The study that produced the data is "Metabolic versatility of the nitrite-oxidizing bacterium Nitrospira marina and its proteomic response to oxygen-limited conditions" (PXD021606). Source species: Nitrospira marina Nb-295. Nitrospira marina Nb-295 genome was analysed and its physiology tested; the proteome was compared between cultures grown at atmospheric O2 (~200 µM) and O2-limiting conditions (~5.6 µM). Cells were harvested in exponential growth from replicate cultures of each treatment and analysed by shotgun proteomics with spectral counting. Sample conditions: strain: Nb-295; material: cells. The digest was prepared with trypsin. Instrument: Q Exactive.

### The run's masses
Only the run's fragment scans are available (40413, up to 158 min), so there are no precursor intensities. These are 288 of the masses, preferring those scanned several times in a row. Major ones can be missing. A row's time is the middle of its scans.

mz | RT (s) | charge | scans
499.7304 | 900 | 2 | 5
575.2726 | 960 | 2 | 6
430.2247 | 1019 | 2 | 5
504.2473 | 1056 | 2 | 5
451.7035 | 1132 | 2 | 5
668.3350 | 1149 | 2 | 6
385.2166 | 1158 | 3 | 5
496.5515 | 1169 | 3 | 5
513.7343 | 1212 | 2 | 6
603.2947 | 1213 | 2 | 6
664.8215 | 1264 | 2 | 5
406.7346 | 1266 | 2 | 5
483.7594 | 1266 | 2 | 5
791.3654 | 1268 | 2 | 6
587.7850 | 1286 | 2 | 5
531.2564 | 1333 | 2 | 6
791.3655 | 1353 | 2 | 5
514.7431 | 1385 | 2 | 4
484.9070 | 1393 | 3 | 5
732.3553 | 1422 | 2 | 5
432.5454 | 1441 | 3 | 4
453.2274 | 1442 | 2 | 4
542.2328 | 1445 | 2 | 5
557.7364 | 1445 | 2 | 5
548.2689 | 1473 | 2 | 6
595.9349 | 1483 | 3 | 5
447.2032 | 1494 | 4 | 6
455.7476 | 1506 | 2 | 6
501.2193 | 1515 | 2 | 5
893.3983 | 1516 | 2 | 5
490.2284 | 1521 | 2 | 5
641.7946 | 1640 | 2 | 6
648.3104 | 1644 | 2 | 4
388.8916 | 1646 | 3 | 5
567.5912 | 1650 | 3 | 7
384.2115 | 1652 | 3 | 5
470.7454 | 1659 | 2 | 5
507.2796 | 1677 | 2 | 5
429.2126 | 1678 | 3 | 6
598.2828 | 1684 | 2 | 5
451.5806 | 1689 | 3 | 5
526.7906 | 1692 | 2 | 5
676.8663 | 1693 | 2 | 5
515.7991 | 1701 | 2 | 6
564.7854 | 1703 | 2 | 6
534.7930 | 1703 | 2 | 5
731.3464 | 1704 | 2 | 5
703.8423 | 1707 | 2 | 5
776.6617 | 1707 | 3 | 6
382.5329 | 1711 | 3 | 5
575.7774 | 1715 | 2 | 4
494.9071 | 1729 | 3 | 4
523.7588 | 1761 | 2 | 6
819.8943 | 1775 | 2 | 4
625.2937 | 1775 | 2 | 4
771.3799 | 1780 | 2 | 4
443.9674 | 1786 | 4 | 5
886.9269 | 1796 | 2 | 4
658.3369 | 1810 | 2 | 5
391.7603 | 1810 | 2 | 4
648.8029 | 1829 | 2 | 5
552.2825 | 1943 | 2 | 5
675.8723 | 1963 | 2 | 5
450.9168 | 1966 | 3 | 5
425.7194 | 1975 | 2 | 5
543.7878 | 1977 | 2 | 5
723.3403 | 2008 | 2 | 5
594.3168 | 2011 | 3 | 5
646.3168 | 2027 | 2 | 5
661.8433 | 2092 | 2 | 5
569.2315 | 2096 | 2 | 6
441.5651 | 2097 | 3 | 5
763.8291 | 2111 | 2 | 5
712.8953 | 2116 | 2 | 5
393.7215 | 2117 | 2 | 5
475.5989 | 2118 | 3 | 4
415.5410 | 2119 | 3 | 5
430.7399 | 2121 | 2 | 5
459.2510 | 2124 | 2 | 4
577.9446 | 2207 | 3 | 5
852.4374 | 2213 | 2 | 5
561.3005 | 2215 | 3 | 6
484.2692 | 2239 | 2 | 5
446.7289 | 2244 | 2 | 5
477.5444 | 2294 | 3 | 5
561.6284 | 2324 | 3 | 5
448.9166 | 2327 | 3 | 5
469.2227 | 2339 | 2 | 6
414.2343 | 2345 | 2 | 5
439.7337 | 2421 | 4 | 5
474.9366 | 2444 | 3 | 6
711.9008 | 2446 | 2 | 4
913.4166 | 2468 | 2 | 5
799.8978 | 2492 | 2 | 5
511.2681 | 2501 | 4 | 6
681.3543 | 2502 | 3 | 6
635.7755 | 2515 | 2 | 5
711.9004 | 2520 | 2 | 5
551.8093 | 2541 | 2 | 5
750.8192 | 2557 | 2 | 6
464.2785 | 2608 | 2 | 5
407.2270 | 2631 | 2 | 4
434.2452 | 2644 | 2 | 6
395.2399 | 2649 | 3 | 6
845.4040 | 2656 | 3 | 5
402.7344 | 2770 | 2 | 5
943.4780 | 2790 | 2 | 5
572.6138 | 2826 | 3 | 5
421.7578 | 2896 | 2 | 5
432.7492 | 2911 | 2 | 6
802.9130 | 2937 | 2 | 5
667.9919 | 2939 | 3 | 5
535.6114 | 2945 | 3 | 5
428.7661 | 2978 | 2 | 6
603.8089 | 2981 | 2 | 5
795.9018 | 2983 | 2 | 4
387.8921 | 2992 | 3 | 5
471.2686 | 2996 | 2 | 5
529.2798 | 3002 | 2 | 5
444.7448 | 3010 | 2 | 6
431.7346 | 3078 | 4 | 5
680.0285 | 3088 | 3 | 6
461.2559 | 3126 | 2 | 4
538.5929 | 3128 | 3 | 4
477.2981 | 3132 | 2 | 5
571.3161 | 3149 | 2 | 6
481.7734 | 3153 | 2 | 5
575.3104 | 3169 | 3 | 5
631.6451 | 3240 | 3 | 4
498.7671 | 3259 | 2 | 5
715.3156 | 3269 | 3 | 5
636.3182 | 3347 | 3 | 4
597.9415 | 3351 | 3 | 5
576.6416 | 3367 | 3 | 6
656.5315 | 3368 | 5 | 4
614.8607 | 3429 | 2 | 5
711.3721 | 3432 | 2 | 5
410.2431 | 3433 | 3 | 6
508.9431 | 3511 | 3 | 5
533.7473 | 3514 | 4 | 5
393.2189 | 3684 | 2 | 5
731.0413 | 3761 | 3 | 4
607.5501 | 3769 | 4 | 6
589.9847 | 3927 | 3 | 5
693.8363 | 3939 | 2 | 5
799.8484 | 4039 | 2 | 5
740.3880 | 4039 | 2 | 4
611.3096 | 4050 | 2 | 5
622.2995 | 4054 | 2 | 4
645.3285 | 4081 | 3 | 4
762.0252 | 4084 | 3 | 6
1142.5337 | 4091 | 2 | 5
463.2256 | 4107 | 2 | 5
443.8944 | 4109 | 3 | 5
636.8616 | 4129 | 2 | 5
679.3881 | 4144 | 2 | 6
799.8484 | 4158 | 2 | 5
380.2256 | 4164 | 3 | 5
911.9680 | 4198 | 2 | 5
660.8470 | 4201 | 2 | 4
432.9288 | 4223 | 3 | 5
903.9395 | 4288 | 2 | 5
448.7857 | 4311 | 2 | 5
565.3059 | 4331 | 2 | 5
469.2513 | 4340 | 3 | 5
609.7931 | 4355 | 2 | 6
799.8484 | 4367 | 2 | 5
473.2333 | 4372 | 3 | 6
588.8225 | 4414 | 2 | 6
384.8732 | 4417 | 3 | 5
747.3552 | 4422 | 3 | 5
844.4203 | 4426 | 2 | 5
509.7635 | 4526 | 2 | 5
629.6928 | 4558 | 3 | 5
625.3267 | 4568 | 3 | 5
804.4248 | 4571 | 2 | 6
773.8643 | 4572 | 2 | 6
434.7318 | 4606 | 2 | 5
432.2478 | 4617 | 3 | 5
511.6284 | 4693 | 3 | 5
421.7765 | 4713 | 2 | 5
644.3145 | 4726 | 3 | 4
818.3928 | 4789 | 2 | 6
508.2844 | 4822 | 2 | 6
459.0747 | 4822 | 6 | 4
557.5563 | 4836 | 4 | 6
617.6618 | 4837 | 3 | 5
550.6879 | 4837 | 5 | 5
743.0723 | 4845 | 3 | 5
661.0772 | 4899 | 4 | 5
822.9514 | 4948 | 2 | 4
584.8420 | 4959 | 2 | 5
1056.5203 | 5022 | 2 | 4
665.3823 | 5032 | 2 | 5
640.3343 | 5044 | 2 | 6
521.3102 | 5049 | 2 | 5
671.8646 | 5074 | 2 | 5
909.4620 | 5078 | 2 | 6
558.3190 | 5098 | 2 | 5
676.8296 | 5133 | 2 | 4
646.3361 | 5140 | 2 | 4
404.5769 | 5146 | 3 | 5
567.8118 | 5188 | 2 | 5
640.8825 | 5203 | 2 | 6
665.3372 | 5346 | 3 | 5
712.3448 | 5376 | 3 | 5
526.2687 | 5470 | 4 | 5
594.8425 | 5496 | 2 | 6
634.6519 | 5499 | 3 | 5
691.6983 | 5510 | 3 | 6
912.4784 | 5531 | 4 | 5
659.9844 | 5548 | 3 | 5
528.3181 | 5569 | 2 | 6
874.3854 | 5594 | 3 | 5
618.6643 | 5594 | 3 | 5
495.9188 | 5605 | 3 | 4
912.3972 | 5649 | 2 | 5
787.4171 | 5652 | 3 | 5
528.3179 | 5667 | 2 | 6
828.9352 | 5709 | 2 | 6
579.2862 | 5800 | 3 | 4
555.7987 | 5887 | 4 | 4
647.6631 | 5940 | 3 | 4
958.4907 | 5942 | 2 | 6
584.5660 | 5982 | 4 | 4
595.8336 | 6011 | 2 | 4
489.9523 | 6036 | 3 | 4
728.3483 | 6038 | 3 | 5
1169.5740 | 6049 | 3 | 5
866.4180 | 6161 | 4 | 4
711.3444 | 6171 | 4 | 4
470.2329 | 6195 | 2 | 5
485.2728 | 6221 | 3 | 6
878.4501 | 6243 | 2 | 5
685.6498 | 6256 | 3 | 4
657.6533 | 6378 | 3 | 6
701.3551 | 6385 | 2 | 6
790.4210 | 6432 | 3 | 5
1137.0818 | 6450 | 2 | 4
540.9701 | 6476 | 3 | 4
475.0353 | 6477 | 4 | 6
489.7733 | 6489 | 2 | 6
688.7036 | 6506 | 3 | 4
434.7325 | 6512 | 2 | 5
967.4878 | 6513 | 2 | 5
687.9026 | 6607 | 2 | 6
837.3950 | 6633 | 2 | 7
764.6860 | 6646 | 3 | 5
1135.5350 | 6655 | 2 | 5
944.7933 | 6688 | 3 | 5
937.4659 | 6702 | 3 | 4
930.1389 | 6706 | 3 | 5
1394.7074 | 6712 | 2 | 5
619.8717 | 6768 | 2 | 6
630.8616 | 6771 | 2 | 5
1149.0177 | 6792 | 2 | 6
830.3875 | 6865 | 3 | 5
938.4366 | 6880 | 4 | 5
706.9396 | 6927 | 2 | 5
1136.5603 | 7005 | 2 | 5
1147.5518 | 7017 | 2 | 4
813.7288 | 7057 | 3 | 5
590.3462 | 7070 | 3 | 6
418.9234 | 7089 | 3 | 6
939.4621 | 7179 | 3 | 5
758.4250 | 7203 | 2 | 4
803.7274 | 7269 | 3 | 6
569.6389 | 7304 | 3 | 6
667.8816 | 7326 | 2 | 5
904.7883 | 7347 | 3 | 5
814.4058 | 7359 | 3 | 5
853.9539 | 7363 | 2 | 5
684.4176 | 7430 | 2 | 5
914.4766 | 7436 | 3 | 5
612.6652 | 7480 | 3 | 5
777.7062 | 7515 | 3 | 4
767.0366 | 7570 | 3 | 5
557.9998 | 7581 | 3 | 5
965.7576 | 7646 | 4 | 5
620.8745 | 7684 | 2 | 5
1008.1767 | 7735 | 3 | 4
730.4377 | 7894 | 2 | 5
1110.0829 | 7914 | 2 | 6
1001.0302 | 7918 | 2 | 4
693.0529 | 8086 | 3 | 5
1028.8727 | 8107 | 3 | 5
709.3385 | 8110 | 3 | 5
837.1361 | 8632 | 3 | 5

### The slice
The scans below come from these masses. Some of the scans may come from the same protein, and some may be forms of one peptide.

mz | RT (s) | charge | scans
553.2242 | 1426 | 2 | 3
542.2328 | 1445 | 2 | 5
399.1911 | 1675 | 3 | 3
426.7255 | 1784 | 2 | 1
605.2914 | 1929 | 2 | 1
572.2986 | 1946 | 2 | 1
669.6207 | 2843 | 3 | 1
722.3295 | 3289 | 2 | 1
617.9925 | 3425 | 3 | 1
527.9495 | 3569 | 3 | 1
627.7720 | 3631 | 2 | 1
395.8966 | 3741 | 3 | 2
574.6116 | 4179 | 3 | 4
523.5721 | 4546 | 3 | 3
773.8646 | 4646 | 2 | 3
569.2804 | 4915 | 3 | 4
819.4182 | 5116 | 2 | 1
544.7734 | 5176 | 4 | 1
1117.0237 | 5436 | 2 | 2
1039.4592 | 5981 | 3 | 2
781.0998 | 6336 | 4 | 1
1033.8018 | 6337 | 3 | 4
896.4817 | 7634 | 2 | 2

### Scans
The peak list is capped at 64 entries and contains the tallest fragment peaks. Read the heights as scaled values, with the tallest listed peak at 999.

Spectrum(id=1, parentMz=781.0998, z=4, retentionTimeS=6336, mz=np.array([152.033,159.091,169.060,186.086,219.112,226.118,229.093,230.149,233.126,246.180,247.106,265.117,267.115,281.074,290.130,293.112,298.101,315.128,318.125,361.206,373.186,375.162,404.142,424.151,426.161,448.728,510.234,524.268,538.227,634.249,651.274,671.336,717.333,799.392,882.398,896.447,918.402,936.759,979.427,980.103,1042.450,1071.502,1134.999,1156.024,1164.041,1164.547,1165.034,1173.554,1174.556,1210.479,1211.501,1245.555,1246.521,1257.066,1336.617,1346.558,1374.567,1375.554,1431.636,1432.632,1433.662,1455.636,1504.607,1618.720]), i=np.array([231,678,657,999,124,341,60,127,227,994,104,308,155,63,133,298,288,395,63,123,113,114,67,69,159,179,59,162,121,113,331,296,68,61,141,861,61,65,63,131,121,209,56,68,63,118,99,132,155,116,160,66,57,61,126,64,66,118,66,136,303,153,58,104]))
Candidate: GQEYMWWNNVETKPYGGYPQFYDVK plus a sodium ion in place of a proton (+21.982 Da), site not determined, probability 90%
Matched peaks:
159.09 W immonium
169.06 b2-NH3
186.09 b2
226.12 internal PQ
229.09 internal NN
230.15 internal TK
246.18 y2
265.12 internal EY-CO
290.13 internal MW-CO
293.11 internal EY
298.10 b3-NH3
315.13 b3
318.13 internal MW
361.21 y3
373.19 internal PQF
375.16 internal PYGG
424.15 internal EYM
426.16 internal FYD
448.73 y7^2
524.27 y4
538.23 internal PYGGY
651.27 internal PQFYD
671.34 y5
717.33 y12^2
799.39 y6
896.45 y7
979.43 y23^3
1164.04 y19^2
1164.55 y19^2 iso1
1173.55 y10
1174.56 y10 iso1
1257.07 y20^2
1336.62 y11
1433.66 y12

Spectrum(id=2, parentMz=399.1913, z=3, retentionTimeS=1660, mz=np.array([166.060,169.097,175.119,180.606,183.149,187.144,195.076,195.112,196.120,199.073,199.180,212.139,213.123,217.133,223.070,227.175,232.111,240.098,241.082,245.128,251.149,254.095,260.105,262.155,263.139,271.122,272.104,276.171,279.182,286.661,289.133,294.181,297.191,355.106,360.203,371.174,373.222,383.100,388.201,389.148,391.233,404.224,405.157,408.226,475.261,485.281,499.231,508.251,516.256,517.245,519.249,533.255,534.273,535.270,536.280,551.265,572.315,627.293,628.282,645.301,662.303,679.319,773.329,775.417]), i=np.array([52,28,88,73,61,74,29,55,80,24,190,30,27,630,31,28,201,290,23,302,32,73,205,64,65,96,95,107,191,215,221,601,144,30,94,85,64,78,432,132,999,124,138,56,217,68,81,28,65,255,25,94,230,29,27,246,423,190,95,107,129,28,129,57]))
Candidate: KC(cam)VEQC(cam)PFK, probability 99%
Matched peaks:
196.12 y3^2
217.13 internal PF-CO
232.11 internal C(cam)V-CO
245.13 internal PF
260.11 internal C(cam)V
271.12 b2-H2O
272.10 b2-NH3
276.17 y2-H2O
289.13 b2
294.18 y2
360.20 a3
371.17 b3-NH3
373.22 y3-H2O
388.20 b3
389.15 internal C(cam)VE
391.23 y3
405.16 internal C(cam)PF
499.23 b4-H2O
517.25 b4
533.26 y4-H2O
551.27 y4
627.29 b5-H2O
645.30 b5
679.32 y5

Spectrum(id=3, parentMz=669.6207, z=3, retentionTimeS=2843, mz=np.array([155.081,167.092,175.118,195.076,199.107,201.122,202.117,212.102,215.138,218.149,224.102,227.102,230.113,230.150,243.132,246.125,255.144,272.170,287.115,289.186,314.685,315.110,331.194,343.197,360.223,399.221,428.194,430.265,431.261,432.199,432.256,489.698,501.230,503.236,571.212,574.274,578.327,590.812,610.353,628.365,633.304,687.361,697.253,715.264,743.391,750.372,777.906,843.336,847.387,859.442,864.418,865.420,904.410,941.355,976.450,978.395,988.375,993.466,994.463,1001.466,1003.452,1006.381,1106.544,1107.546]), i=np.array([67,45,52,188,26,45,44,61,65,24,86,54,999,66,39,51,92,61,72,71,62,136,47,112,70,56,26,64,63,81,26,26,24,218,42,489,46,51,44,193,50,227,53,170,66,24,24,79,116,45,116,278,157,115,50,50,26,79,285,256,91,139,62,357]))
Candidate: IC(cam)NH(cam)C(cam)TYPGC(cam)LAAC(cam)PR, probability 65%; alternatively anything else, probability 35%
Matched peaks:
175.12 y1
246.13 a2
255.14 y2-NH3
272.17 y2
315.11 internal PGC(cam)
428.19 internal PGC(cam)L
432.20 y3
501.23 y9^2
503.24 y4
574.27 y5
687.36 y6
847.39 y7
904.41 y8
988.38 b7-H2O
1001.47 y9
1006.38 b7

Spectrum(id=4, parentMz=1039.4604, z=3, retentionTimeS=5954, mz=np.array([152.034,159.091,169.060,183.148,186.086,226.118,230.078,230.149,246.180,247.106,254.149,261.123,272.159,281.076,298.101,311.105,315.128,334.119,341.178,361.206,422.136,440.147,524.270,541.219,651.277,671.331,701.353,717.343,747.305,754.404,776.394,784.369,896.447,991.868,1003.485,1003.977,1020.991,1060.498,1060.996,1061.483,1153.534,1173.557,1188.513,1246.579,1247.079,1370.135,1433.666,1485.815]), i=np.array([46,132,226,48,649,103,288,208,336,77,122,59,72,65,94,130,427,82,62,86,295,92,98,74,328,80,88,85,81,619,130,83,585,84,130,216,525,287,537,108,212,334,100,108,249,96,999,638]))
Compared with scan 1, this peptide measures about 5.01 Da lighter. Shared peaks include scan 1's y2, y3, y4, y5, y7, y10, y12 and y12^2.
Candidate: GQEYM(ox)WWNN(deam)VETKPYGGYPQFYDVK, probability 75%; alternatively GQEYM(ox)WWN(deam)NVETKPYGGYPQFYDVK, probability 15%
Matched peaks (best match):
159.09 W immonium
169.06 b2-NH3
186.09 b2
226.12 internal PQ
230.08 internal NN(deam)
230.15 internal TK
246.18 y2
261.12 internal PY
298.10 b3-NH3
311.11 internal YM(ox)
315.13 b3
334.12 internal M(ox)W
361.21 y3
422.14 internal EYM(ox)-H2O
440.15 internal EYM(ox)
524.27 y4
651.28 internal PQFYD
671.33 y5
717.34 y12^2
747.31 b6-CH4SO
896.45 y7
1003.49 y17^2
1060.50 y18^2
1061.00 y18^2 iso1
1153.53 y19^2
1173.56 y10
1246.58 y20^2
1247.08 y20^2 iso1
1433.67 y12

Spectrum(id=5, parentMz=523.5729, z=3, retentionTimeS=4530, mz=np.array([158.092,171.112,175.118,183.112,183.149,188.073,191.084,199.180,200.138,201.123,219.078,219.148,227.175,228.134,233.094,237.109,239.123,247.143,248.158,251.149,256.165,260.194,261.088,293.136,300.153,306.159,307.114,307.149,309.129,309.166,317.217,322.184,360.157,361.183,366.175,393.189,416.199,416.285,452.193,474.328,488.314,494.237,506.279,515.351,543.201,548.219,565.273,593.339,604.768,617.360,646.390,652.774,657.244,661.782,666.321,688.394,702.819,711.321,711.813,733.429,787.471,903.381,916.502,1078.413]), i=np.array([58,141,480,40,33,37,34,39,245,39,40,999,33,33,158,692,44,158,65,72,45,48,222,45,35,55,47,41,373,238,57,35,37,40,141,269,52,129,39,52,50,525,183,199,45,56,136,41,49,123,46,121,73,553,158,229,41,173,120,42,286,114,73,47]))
Candidate: FVNIYEDTATSMR with a sodium ion in place of a proton (+21.982 Da); the site is not settled, probability 90%
Matched peaks:
158.09 y1-NH3
175.12 y1
191.08 internal SM-CO
200.14 internal NI-CO
219.08 internal SM
219.15 a2
228.13 internal NI
247.14 b2
306.16 y2
361.18 b3
393.19 y3
494.24 y4
543.20 internal IYE(na)D
548.22 y9^2
565.27 y5
604.77 y10^2
652.77 y11-H2O^2
661.78 y11^2
666.32 y6
711.32 y12^2
903.38 b7
1078.41 y9-NH3

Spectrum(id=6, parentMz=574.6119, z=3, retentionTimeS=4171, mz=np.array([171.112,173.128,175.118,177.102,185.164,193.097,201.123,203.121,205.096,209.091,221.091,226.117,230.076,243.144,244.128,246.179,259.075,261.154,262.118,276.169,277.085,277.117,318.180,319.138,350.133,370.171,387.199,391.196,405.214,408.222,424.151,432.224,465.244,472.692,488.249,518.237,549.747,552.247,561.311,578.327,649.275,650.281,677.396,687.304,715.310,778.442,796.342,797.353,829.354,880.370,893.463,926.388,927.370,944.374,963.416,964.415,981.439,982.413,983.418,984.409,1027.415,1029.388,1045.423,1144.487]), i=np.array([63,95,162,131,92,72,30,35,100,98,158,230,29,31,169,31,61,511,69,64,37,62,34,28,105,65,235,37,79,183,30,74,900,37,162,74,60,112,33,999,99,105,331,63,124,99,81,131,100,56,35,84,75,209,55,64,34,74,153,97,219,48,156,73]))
Candidate: KFEM(ox)YNDTVLGFNK, probability 99%
Matched peaks:
171.11 internal LG
173.13 internal TV-CO
177.10 internal GF-CO
201.12 internal TV
205.10 internal GF
230.08 internal ND
243.14 y2-H2O
244.13 y2-NH3
259.08 internal EM(ox)-H2O
261.15 y2
262.12 internal FN
276.17 b2
277.09 internal EM(ox)
277.12 internal FE
318.18 internal LGF
319.14 internal GFN
387.20 b3-H2O
391.20 y3-NH3
405.21 b3
408.22 y3
424.15 internal FEM(ox)
432.22 internal LGFN
465.24 y4
472.69 b7^2
488.25 b4-CH4SO
552.25 b4
578.33 y5
677.40 y6
715.31 b5
778.44 y7
797.35 y13^2
829.35 b6
893.46 y8
944.37 b7
1027.42 b8-H2O
1045.42 b8
1144.49 b9

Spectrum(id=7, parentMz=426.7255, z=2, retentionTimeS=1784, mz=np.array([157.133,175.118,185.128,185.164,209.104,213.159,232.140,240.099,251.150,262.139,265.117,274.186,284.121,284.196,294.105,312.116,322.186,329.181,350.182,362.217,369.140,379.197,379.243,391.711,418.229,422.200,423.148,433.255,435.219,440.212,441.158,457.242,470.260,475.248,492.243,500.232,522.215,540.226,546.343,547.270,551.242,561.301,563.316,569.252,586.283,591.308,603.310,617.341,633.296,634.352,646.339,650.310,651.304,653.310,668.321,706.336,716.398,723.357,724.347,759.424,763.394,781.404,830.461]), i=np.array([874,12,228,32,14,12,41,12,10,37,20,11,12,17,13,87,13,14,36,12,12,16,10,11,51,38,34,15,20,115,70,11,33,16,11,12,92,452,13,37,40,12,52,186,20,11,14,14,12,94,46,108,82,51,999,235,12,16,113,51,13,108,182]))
Candidate: AIVEGVDK, carrying a sodium ion in place of a proton (+21.982 Da) at an undetermined site, probability 90%
Matched peaks:
157.13 a2
185.13 b2
185.16 internal IV-CO
213.16 internal IV
262.14 y2
284.20 b3
418.23 y4
423.15 internal E(na)GVD
435.22 b4
492.24 b5
551.24 y5-H2O
563.32 a6
569.25 y5
591.31 b6
650.31 y6-H2O
668.32 y6
706.34 b7
763.39 y7-H2O
781.40 y7

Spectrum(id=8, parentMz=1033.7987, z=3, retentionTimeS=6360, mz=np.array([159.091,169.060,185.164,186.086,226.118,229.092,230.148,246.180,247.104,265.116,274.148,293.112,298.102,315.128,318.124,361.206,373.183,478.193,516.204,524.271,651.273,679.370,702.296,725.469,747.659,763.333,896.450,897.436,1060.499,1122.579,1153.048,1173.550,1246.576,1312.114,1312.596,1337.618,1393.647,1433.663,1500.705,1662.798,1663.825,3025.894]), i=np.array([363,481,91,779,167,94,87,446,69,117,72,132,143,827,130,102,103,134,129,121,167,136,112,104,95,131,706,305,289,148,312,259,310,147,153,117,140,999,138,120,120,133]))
Against scan 1, this peptide measures about 22.00 Da lighter. The peaks in common include scan 1's b2, b3, y2, y3, y4, y7, y10 and y12. Moved by the same mass, divided by the ion's charge: scan 1's y19^2 to 1153.05.
Candidate: GQEYMWWNNVETKPYGGYPQFYDVK, probability 90%
Matched peaks:
159.09 W immonium
169.06 b2-NH3
186.09 b2
226.12 internal PQ
229.09 internal NN
230.15 internal TK
246.18 y2
265.12 internal EY-CO
293.11 internal EY
298.10 b3-NH3
315.13 b3
318.12 internal MW
361.21 y3
373.18 internal PQF
478.19 b4
524.27 y4
651.27 internal PQFYD
896.45 y7
1153.05 y19^2
1173.55 y10
1433.66 y12
1662.80 y14

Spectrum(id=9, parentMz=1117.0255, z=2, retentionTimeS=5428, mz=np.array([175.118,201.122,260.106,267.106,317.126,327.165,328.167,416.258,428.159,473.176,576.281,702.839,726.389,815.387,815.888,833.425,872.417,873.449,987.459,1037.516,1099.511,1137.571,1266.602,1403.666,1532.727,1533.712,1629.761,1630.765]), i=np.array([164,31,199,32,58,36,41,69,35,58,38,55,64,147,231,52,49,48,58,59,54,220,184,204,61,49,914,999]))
Candidate: MQGSSLPEHETYFFYLQR, probability 99%
Matched peaks:
175.12 y1
201.12 internal SL
260.11 b2
267.11 internal EH
317.13 b3
416.26 y3
473.18 b5-H2O
726.39 y5
815.39 y12^2
815.89 y12^2 iso1
873.45 y6
987.46 y16^2
1137.57 y8
1266.60 y9
1403.67 y10
1532.73 y11
1629.76 y12
1630.77 y12 iso1

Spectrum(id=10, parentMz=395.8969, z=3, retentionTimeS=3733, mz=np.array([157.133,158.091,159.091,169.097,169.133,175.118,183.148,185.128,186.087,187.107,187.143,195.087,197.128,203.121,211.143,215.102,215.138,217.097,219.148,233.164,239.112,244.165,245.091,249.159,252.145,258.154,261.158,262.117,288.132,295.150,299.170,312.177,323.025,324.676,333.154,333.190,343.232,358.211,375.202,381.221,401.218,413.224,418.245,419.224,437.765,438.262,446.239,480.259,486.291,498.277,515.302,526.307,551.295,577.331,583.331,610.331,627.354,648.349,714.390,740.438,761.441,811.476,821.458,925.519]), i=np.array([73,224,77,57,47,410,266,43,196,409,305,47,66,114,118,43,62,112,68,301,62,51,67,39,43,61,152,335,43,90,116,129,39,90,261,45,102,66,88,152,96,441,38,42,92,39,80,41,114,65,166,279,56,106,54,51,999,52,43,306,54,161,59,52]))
Candidate: no reliable match

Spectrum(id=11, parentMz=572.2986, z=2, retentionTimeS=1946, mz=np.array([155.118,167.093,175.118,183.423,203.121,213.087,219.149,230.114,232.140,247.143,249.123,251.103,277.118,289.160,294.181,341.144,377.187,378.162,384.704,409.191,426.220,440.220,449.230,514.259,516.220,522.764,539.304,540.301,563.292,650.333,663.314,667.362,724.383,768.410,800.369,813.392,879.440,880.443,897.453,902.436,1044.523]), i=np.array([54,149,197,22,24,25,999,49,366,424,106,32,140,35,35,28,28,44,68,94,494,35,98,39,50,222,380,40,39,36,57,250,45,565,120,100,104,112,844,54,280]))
Candidate: VFETQIH(cam)GR, probability 75%; alternatively anything else, probability 25%
Matched peaks:
175.12 y1
219.15 a2
230.11 internal TQ
232.14 y2
247.14 b2
249.12 internal FE-CO
277.12 internal FE
378.16 internal FET
409.19 y3-NH3
426.22 y3
440.22 y7-H2O^2
449.23 y7^2
522.76 y8^2
539.30 y4
563.29 precursor-H2O^2
650.33 y5-NH3
667.36 y5
768.41 y6
879.44 y7-H2O
880.44 y7-H2O iso1
897.45 y7
1044.52 y8

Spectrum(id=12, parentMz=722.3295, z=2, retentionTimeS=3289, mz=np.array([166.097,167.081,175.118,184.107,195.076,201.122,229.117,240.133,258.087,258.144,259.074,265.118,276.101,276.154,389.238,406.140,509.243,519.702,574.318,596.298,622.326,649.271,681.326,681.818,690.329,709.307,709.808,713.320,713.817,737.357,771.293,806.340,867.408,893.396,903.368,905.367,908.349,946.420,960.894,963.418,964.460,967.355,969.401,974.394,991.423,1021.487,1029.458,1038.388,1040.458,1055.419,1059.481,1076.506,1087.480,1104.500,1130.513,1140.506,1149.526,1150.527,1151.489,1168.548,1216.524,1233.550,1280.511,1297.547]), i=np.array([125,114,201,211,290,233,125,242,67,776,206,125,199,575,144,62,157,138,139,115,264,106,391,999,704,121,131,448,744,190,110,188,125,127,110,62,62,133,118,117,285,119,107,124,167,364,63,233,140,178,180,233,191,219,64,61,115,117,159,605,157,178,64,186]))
Candidate: QM(ox)FGPGVDNAIEK with a sodium ion in place of a proton (+21.982 Da); the site is not settled, probability 90%
Matched peaks:
258.09 b2-H2O
258.14 y2-H2O
259.07 b2-NH3
276.10 b2
276.15 y2
389.24 y3
406.14 b3-NH3
574.32 y5
690.33 precursor-CH4SO^2
713.32 precursor-H2O^2
713.82 precursor-NH3^2
806.34 b8-CH4SO
867.41 y8
964.46 y9
967.36 b9-NH3
991.42 b10-CH4SO
1021.49 y10
1038.39 b10-NH3
1055.42 b10
1104.50 b11-CH4SO
1151.49 b11-NH3
1168.55 y11
1233.55 b12-CH4SO
1280.51 b12-NH3
1297.55 b12

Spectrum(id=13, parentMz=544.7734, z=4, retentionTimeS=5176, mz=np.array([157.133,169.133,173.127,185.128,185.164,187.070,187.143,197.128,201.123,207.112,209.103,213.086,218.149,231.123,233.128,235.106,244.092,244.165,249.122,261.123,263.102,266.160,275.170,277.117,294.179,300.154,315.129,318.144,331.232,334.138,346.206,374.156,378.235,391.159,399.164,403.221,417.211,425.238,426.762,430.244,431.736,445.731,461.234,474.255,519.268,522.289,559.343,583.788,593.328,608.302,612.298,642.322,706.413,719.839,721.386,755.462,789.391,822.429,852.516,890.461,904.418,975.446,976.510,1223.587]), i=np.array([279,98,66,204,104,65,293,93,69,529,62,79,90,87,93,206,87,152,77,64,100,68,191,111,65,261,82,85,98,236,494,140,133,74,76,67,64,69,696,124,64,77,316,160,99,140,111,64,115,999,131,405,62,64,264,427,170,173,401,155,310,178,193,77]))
Candidate: KHHAPYGVFEGMTIFDAGAK, probability 99%
Matched peaks:
201.12 y2-NH3
218.15 y2
231.12 y5^2
244.09 internal DAG
266.16 b2
275.17 y3
315.13 internal DAGA
318.14 internal PYG
334.14 internal FEG
346.21 y4
391.16 internal FDAG
403.22 b3
417.21 internal PYGV
445.73 b8^2
461.23 y5
474.26 b4
519.27 b9^2
583.79 b10^2
608.30 y6
612.30 b11^2
721.39 y7
822.43 y8
890.46 b8
1223.59 b11

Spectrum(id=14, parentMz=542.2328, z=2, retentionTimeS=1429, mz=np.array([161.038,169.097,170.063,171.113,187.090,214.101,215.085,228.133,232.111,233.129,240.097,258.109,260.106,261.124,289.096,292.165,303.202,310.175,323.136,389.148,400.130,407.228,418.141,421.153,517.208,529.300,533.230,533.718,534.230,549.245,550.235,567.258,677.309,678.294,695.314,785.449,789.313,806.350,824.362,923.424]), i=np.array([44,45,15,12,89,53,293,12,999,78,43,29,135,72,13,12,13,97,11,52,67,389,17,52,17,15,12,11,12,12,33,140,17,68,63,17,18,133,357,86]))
Candidate: C(cam)VEQC(cam)PYK, probability 99%
Matched peaks:
232.11 a2
233.13 internal PY-CO
240.10 internal EQ-H2O
258.11 internal EQ
260.11 b2
261.12 internal PY
289.10 internal QC(cam)
292.17 y2-H2O
310.18 y2
389.15 b3
400.13 internal EQC(cam)-H2O
407.23 y3
418.14 internal EQC(cam)
421.15 internal C(cam)PY
517.21 b4
533.23 precursor-H2O^2
533.72 precursor-NH3^2
549.25 y4-H2O
550.24 y4-NH3
567.26 y4
678.29 y5-NH3
695.31 y5
806.35 y6-H2O
824.36 y6
923.42 y7

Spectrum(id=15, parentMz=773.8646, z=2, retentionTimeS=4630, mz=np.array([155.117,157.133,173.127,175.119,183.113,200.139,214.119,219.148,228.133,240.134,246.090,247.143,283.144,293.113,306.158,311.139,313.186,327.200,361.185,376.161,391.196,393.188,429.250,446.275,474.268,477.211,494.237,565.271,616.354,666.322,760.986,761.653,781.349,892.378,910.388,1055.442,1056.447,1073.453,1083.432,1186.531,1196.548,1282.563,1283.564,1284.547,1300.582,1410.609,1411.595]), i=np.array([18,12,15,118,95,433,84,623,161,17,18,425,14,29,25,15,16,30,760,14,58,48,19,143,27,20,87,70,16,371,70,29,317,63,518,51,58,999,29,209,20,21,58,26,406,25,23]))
Relative to scan 5, the neutral mass is about 21.98 Da lighter. Shared peaks include scan 5's b2, b3, y1, y2, y3, y4, y5 and y6.
Candidate: FVNIYEDTATSMR, probability 99%
Matched peaks:
175.12 y1
200.14 internal NI-CO
214.12 internal VN
219.15 a2
228.13 internal NI
247.14 b2
293.11 internal YE
306.16 y2
327.20 internal VNI
361.19 b3
376.16 y3-NH3
391.20 internal NIY
393.19 y3
446.28 a4
474.27 b4
477.21 y4-NH3
494.24 y4
565.27 y5
666.32 y6
781.35 y7
892.38 y8-H2O
910.39 y8
1055.44 y9-H2O
1056.45 y9-H2O iso1
1073.45 y9
1186.53 y10
1282.56 y11-H2O
1283.56 y11-NH3
1300.58 y11

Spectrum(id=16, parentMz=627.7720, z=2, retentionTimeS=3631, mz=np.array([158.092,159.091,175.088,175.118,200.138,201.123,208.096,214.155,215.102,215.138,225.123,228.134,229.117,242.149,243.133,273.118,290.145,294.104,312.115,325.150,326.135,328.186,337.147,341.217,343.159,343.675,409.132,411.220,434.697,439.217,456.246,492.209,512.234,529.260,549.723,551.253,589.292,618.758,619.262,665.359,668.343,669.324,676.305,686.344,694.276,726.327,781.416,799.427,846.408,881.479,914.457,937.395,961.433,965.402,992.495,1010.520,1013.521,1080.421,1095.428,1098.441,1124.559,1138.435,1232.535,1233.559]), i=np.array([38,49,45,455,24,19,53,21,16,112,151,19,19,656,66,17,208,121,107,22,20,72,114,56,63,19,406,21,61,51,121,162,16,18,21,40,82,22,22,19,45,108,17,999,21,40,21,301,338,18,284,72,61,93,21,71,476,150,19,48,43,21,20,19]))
Candidate: VGDDGLWAEDR, carrying a sodium ion in place of a proton (+21.982 Da) at an undetermined site, probability 90%
Matched peaks:
158.09 y1-NH3
159.09 W immonium
175.12 y1
273.12 y2-NH3
290.15 y2
294.10 b3
409.13 b4
549.72 y9^2
618.76 precursor-H2O^2
619.26 precursor-NH3^2
676.31 y5
846.41 y7
937.40 a9
961.43 y8
965.40 b9
1080.42 b10
1098.44 y9
1138.44 y10-NH3

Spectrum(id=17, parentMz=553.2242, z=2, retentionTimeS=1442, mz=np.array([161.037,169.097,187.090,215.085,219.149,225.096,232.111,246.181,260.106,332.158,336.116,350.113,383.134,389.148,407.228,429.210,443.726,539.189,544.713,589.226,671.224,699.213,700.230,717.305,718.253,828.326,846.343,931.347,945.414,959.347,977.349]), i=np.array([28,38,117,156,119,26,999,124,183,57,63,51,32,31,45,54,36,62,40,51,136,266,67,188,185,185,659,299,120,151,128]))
Candidate: unidentified

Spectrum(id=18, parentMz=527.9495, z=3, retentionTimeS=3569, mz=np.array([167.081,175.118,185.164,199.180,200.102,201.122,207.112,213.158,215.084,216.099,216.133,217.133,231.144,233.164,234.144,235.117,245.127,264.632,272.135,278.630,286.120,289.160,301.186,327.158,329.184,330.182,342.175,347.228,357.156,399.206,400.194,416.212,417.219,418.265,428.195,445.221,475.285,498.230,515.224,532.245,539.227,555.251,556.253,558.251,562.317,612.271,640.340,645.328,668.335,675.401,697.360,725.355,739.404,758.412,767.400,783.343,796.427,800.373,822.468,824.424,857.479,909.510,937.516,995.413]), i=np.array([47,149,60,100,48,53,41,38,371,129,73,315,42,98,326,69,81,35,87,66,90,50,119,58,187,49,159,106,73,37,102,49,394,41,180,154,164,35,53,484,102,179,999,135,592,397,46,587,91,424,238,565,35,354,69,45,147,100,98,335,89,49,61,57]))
Candidate: RPE(cam)DGIVLIDQNR, probability 45%; alternatively RPED(cam)GIVLIDQNR, probability 25%; alternatively anything else, probability 30%
Matched peaks (best match):
175.12 y1
272.14 y2-NH3
289.16 y2
399.21 y3-H2O
400.19 y3-NH3
417.22 y3
515.22 y4-NH3
532.25 y4
555.25 b4
612.27 b5
645.33 y5
697.36 a6
725.36 b6
758.41 y6
796.43 a7
824.42 b7
857.48 y7

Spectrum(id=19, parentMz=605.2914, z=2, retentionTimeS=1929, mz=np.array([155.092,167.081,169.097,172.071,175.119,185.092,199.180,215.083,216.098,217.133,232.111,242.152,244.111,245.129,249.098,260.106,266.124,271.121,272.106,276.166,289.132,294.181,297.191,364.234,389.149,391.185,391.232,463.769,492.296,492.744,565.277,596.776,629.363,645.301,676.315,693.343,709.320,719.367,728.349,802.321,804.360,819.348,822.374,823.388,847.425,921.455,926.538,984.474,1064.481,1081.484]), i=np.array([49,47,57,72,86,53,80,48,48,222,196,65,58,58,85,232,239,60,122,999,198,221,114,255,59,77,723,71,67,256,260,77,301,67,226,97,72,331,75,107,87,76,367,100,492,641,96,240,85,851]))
Relative to scan 2, this peptide measures about 14.02 Da heavier. Shared peaks include scan 2's b2, b5, y2 and y3. Moved by the same mass: scan 2's y4 to 565.28, y5 to 693.34.
Candidate: KC(cam)VEQC(pam)PFK, probability 90%
Matched peaks:
217.13 internal PF-CO
232.11 internal C(cam)V-CO
245.13 internal PF
260.11 internal C(cam)V
271.12 b2-H2O
272.11 b2-NH3
289.13 b2
294.18 y2
389.15 internal C(cam)VE
391.23 y3
565.28 y4
596.78 precursor-NH3^2
645.30 b5
676.32 y5-NH3
693.34 y5
802.32 b6-NH3
804.36 y6-H2O
819.35 b6
822.37 y6
921.46 y7
1081.48 y8

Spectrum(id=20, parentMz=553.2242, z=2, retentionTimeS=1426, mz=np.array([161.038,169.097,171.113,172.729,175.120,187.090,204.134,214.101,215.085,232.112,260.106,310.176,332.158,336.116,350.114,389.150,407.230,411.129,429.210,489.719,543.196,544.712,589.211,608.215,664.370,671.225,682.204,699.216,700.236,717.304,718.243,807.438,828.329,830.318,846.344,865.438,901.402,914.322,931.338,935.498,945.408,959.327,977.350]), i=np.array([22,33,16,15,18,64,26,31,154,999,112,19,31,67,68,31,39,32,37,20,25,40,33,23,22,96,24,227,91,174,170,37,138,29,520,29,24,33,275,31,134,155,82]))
Against scan 14, this peptide measures about 21.98 Da heavier. Recurring here: that scan's b2, y2 and y3. Shifted by that mass: scan 14's b3 to 411.13, y6 to 846.34, y7 to 945.41.
Candidate: C(cam)VEQC(cam)PYK and a sodium ion in place of a proton (+21.982 Da), position not fixed by the fragments, probability 90%
Matched peaks:
232.11 a2
260.11 b2
310.18 y2
407.23 y3
411.13 b3
544.71 precursor-NH3^2
671.23 a5
699.22 b5
828.33 y6-H2O
846.34 y6
931.34 a7
945.41 y7
959.33 b7

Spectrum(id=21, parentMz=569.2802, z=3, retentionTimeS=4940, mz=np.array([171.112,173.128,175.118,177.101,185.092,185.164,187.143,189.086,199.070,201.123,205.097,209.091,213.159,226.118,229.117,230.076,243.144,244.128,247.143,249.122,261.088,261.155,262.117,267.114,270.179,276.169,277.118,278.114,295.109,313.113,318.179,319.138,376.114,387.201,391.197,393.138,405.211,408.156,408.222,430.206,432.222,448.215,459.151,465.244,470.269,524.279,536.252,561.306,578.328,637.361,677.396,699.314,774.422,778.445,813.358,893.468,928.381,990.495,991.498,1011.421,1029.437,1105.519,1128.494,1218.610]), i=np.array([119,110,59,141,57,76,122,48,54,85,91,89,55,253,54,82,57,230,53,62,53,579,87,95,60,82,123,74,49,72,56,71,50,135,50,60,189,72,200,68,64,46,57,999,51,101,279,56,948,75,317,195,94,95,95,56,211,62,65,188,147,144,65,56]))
Relative to scan 6, the neutral mass is about 16.00 Da lighter. Shared peaks include that scan's b3, y2, y3, y4, y5, y6, y7 and y8. Moved by the same mass: that scan's b4 to 536.25, b5 to 699.31, b6 to 813.36, b7 to 928.38, b8 to 1029.44.
Candidate: KFEMYNDTVLGFNK, probability 99%
Matched peaks:
171.11 internal LG
173.13 internal TV-CO
177.10 internal GF-CO
185.16 internal VL-CO
201.12 internal TV
205.10 internal GF
213.16 internal VL
230.08 internal ND
243.14 y2-H2O
244.13 y2-NH3
249.12 internal FE-CO
261.09 internal EM
261.16 y2
262.12 internal FN
267.11 internal MY-CO
270.18 internal VLG
276.17 b2
277.12 internal FE
278.11 internal YN
295.11 internal MY
318.18 internal LGF
319.14 internal GFN
387.20 b3-H2O
391.20 y3-NH3
393.14 internal YND
405.21 b3
408.16 internal FEM
408.22 y3
432.22 internal LGFN
448.22 y4-NH3
465.24 y4
536.25 b4
561.31 y5-NH3
578.33 y5
677.40 y6
699.31 b5
778.45 y7
813.36 b6
893.47 y8
928.38 b7
1011.42 b8-H2O
1029.44 b8
1128.49 b9

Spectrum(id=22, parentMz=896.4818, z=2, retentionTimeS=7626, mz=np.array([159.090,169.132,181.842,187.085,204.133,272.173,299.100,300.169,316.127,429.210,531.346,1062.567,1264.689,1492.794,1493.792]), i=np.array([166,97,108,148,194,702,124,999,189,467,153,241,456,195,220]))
Candidate: IWEVTTGTELMTLLGK, probability 90%
Matched peaks:
159.09 W immonium
204.13 y2
272.17 a2
300.17 b2
316.13 internal WE
429.21 b3
531.35 y5
1062.57 y10
1492.79 y14
1493.79 y14 iso1

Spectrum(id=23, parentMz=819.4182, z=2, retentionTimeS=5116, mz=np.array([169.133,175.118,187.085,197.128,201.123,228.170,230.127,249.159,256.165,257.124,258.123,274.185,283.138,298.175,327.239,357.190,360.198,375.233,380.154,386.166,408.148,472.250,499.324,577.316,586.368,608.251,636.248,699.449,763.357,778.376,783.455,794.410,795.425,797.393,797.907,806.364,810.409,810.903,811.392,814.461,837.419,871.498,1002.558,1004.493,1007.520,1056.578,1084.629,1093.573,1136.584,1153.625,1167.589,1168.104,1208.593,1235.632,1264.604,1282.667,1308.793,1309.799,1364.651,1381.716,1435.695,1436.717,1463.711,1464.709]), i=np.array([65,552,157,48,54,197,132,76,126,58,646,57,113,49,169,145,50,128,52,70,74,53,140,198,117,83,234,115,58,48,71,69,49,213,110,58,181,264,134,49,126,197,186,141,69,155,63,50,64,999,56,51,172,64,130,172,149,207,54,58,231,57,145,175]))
Candidate: AGQEVEGIPVFNTVR with a sodium ion in place of a proton (+21.982 Da) (unlocalised), probability 90%
Matched peaks:
175.12 y1
257.12 b3
274.19 y2
375.23 y3
380.15 a4
408.15 b4
472.25 y4-NH3
636.25 b6
806.36 b8
810.41 precursor-H2O^2
810.90 precursor-NH3^2
814.46 y7-H2O
1002.56 y9
1364.65 b13
1381.72 y12
1463.71 b14
1464.71 b14 iso1

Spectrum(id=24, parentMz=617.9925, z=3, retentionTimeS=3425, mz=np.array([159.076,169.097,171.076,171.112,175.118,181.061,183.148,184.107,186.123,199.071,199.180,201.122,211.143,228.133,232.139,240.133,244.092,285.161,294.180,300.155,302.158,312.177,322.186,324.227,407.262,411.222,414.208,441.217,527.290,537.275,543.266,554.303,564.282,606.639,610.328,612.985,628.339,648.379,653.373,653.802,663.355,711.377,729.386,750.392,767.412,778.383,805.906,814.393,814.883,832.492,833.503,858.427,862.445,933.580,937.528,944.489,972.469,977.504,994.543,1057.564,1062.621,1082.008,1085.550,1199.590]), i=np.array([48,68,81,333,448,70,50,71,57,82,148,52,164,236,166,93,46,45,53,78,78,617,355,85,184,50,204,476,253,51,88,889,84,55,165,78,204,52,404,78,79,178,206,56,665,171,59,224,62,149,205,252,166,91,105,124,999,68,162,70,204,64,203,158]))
Candidate: not identified

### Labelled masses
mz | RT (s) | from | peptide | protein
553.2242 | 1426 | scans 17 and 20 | C(cam)VEQC(cam)PYK with a sodium ion in place of a proton (+21.982 Da); the site is not settled | nxrB
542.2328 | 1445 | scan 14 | C(cam)VEQC(cam)PYK | nxrB
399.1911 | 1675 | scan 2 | KC(cam)VEQC(cam)PFK | a variant or close relative of nxrB
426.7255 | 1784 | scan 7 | AIVEGVDK, carrying a sodium ion in place of a proton (+21.982 Da) at an undetermined site | nxrB
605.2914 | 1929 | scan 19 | KC(cam)VEQC(pam)PFK | a variant or close relative of nxrB
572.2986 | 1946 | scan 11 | VFETQIH(cam)GR (uncertain) | nxrB, if the peptide is right
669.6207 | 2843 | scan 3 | IC(cam)NH(cam)C(cam)TYPGC(cam)LAAC(cam)PR (uncertain) | nxrB, if the peptide is right
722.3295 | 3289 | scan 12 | QM(ox)FGPGVDNAIEK + a sodium ion in place of a proton (+21.982 Da) (site open) | nxrB
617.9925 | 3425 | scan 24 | not assigned | -
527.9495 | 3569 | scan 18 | RPE(cam)DGIVLIDQNR (only a guess) | nxrB, if the peptide is right
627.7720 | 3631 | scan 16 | VGDDGLWAEDR with a sodium ion in place of a proton (+21.982 Da); the site is not settled | a variant or close relative of nxrB
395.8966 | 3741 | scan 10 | not assigned | -
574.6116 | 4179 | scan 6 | KFEM(ox)YNDTVLGFNK | nxrB
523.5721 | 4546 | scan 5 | FVNIYEDTATSMR + a sodium ion in place of a proton (+21.982 Da) (site open) | nxrB
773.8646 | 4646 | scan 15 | FVNIYEDTATSMR | nxrB
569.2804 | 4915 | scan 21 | KFEMYNDTVLGFNK | nxrB
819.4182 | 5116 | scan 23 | AGQEVEGIPVFNTVR with a sodium ion in place of a proton (+21.982 Da) (unlocalised) | sucD
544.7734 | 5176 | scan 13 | KHHAPYGVFEGMTIFDAGAK | nxrB
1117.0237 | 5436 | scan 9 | MQGSSLPEHETYFFYLQR | nxrB
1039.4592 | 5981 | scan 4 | GQEYM(ox)WWNN(deam)VETKPYGGYPQFYDVK (site uncertain) | nxrB
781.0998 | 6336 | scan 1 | GQEYMWWNNVETKPYGGYPQFYDVK, carrying a sodium ion in place of a proton (+21.982 Da) at an undetermined site | nxrB
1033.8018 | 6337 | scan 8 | GQEYMWWNNVETKPYGGYPQFYDVK | nxrB
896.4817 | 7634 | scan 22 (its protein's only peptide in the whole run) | IWEVTTGTELMTLLGK | Uncharacterized protein (A0A0K2GGD6) (rests on one peptide)

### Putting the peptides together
- Scans 1, 2, 4, 5, 6, 7, 8, 9, 12, 13, 14, 15, 16, 19, 20 and 21: 10 peptides of Nitrite oxidoreductase beta subunit (nxrB, U6BKS5, Nitrospira marina) or of its close relatives. Scans 3, 11 and 18 may belong here too.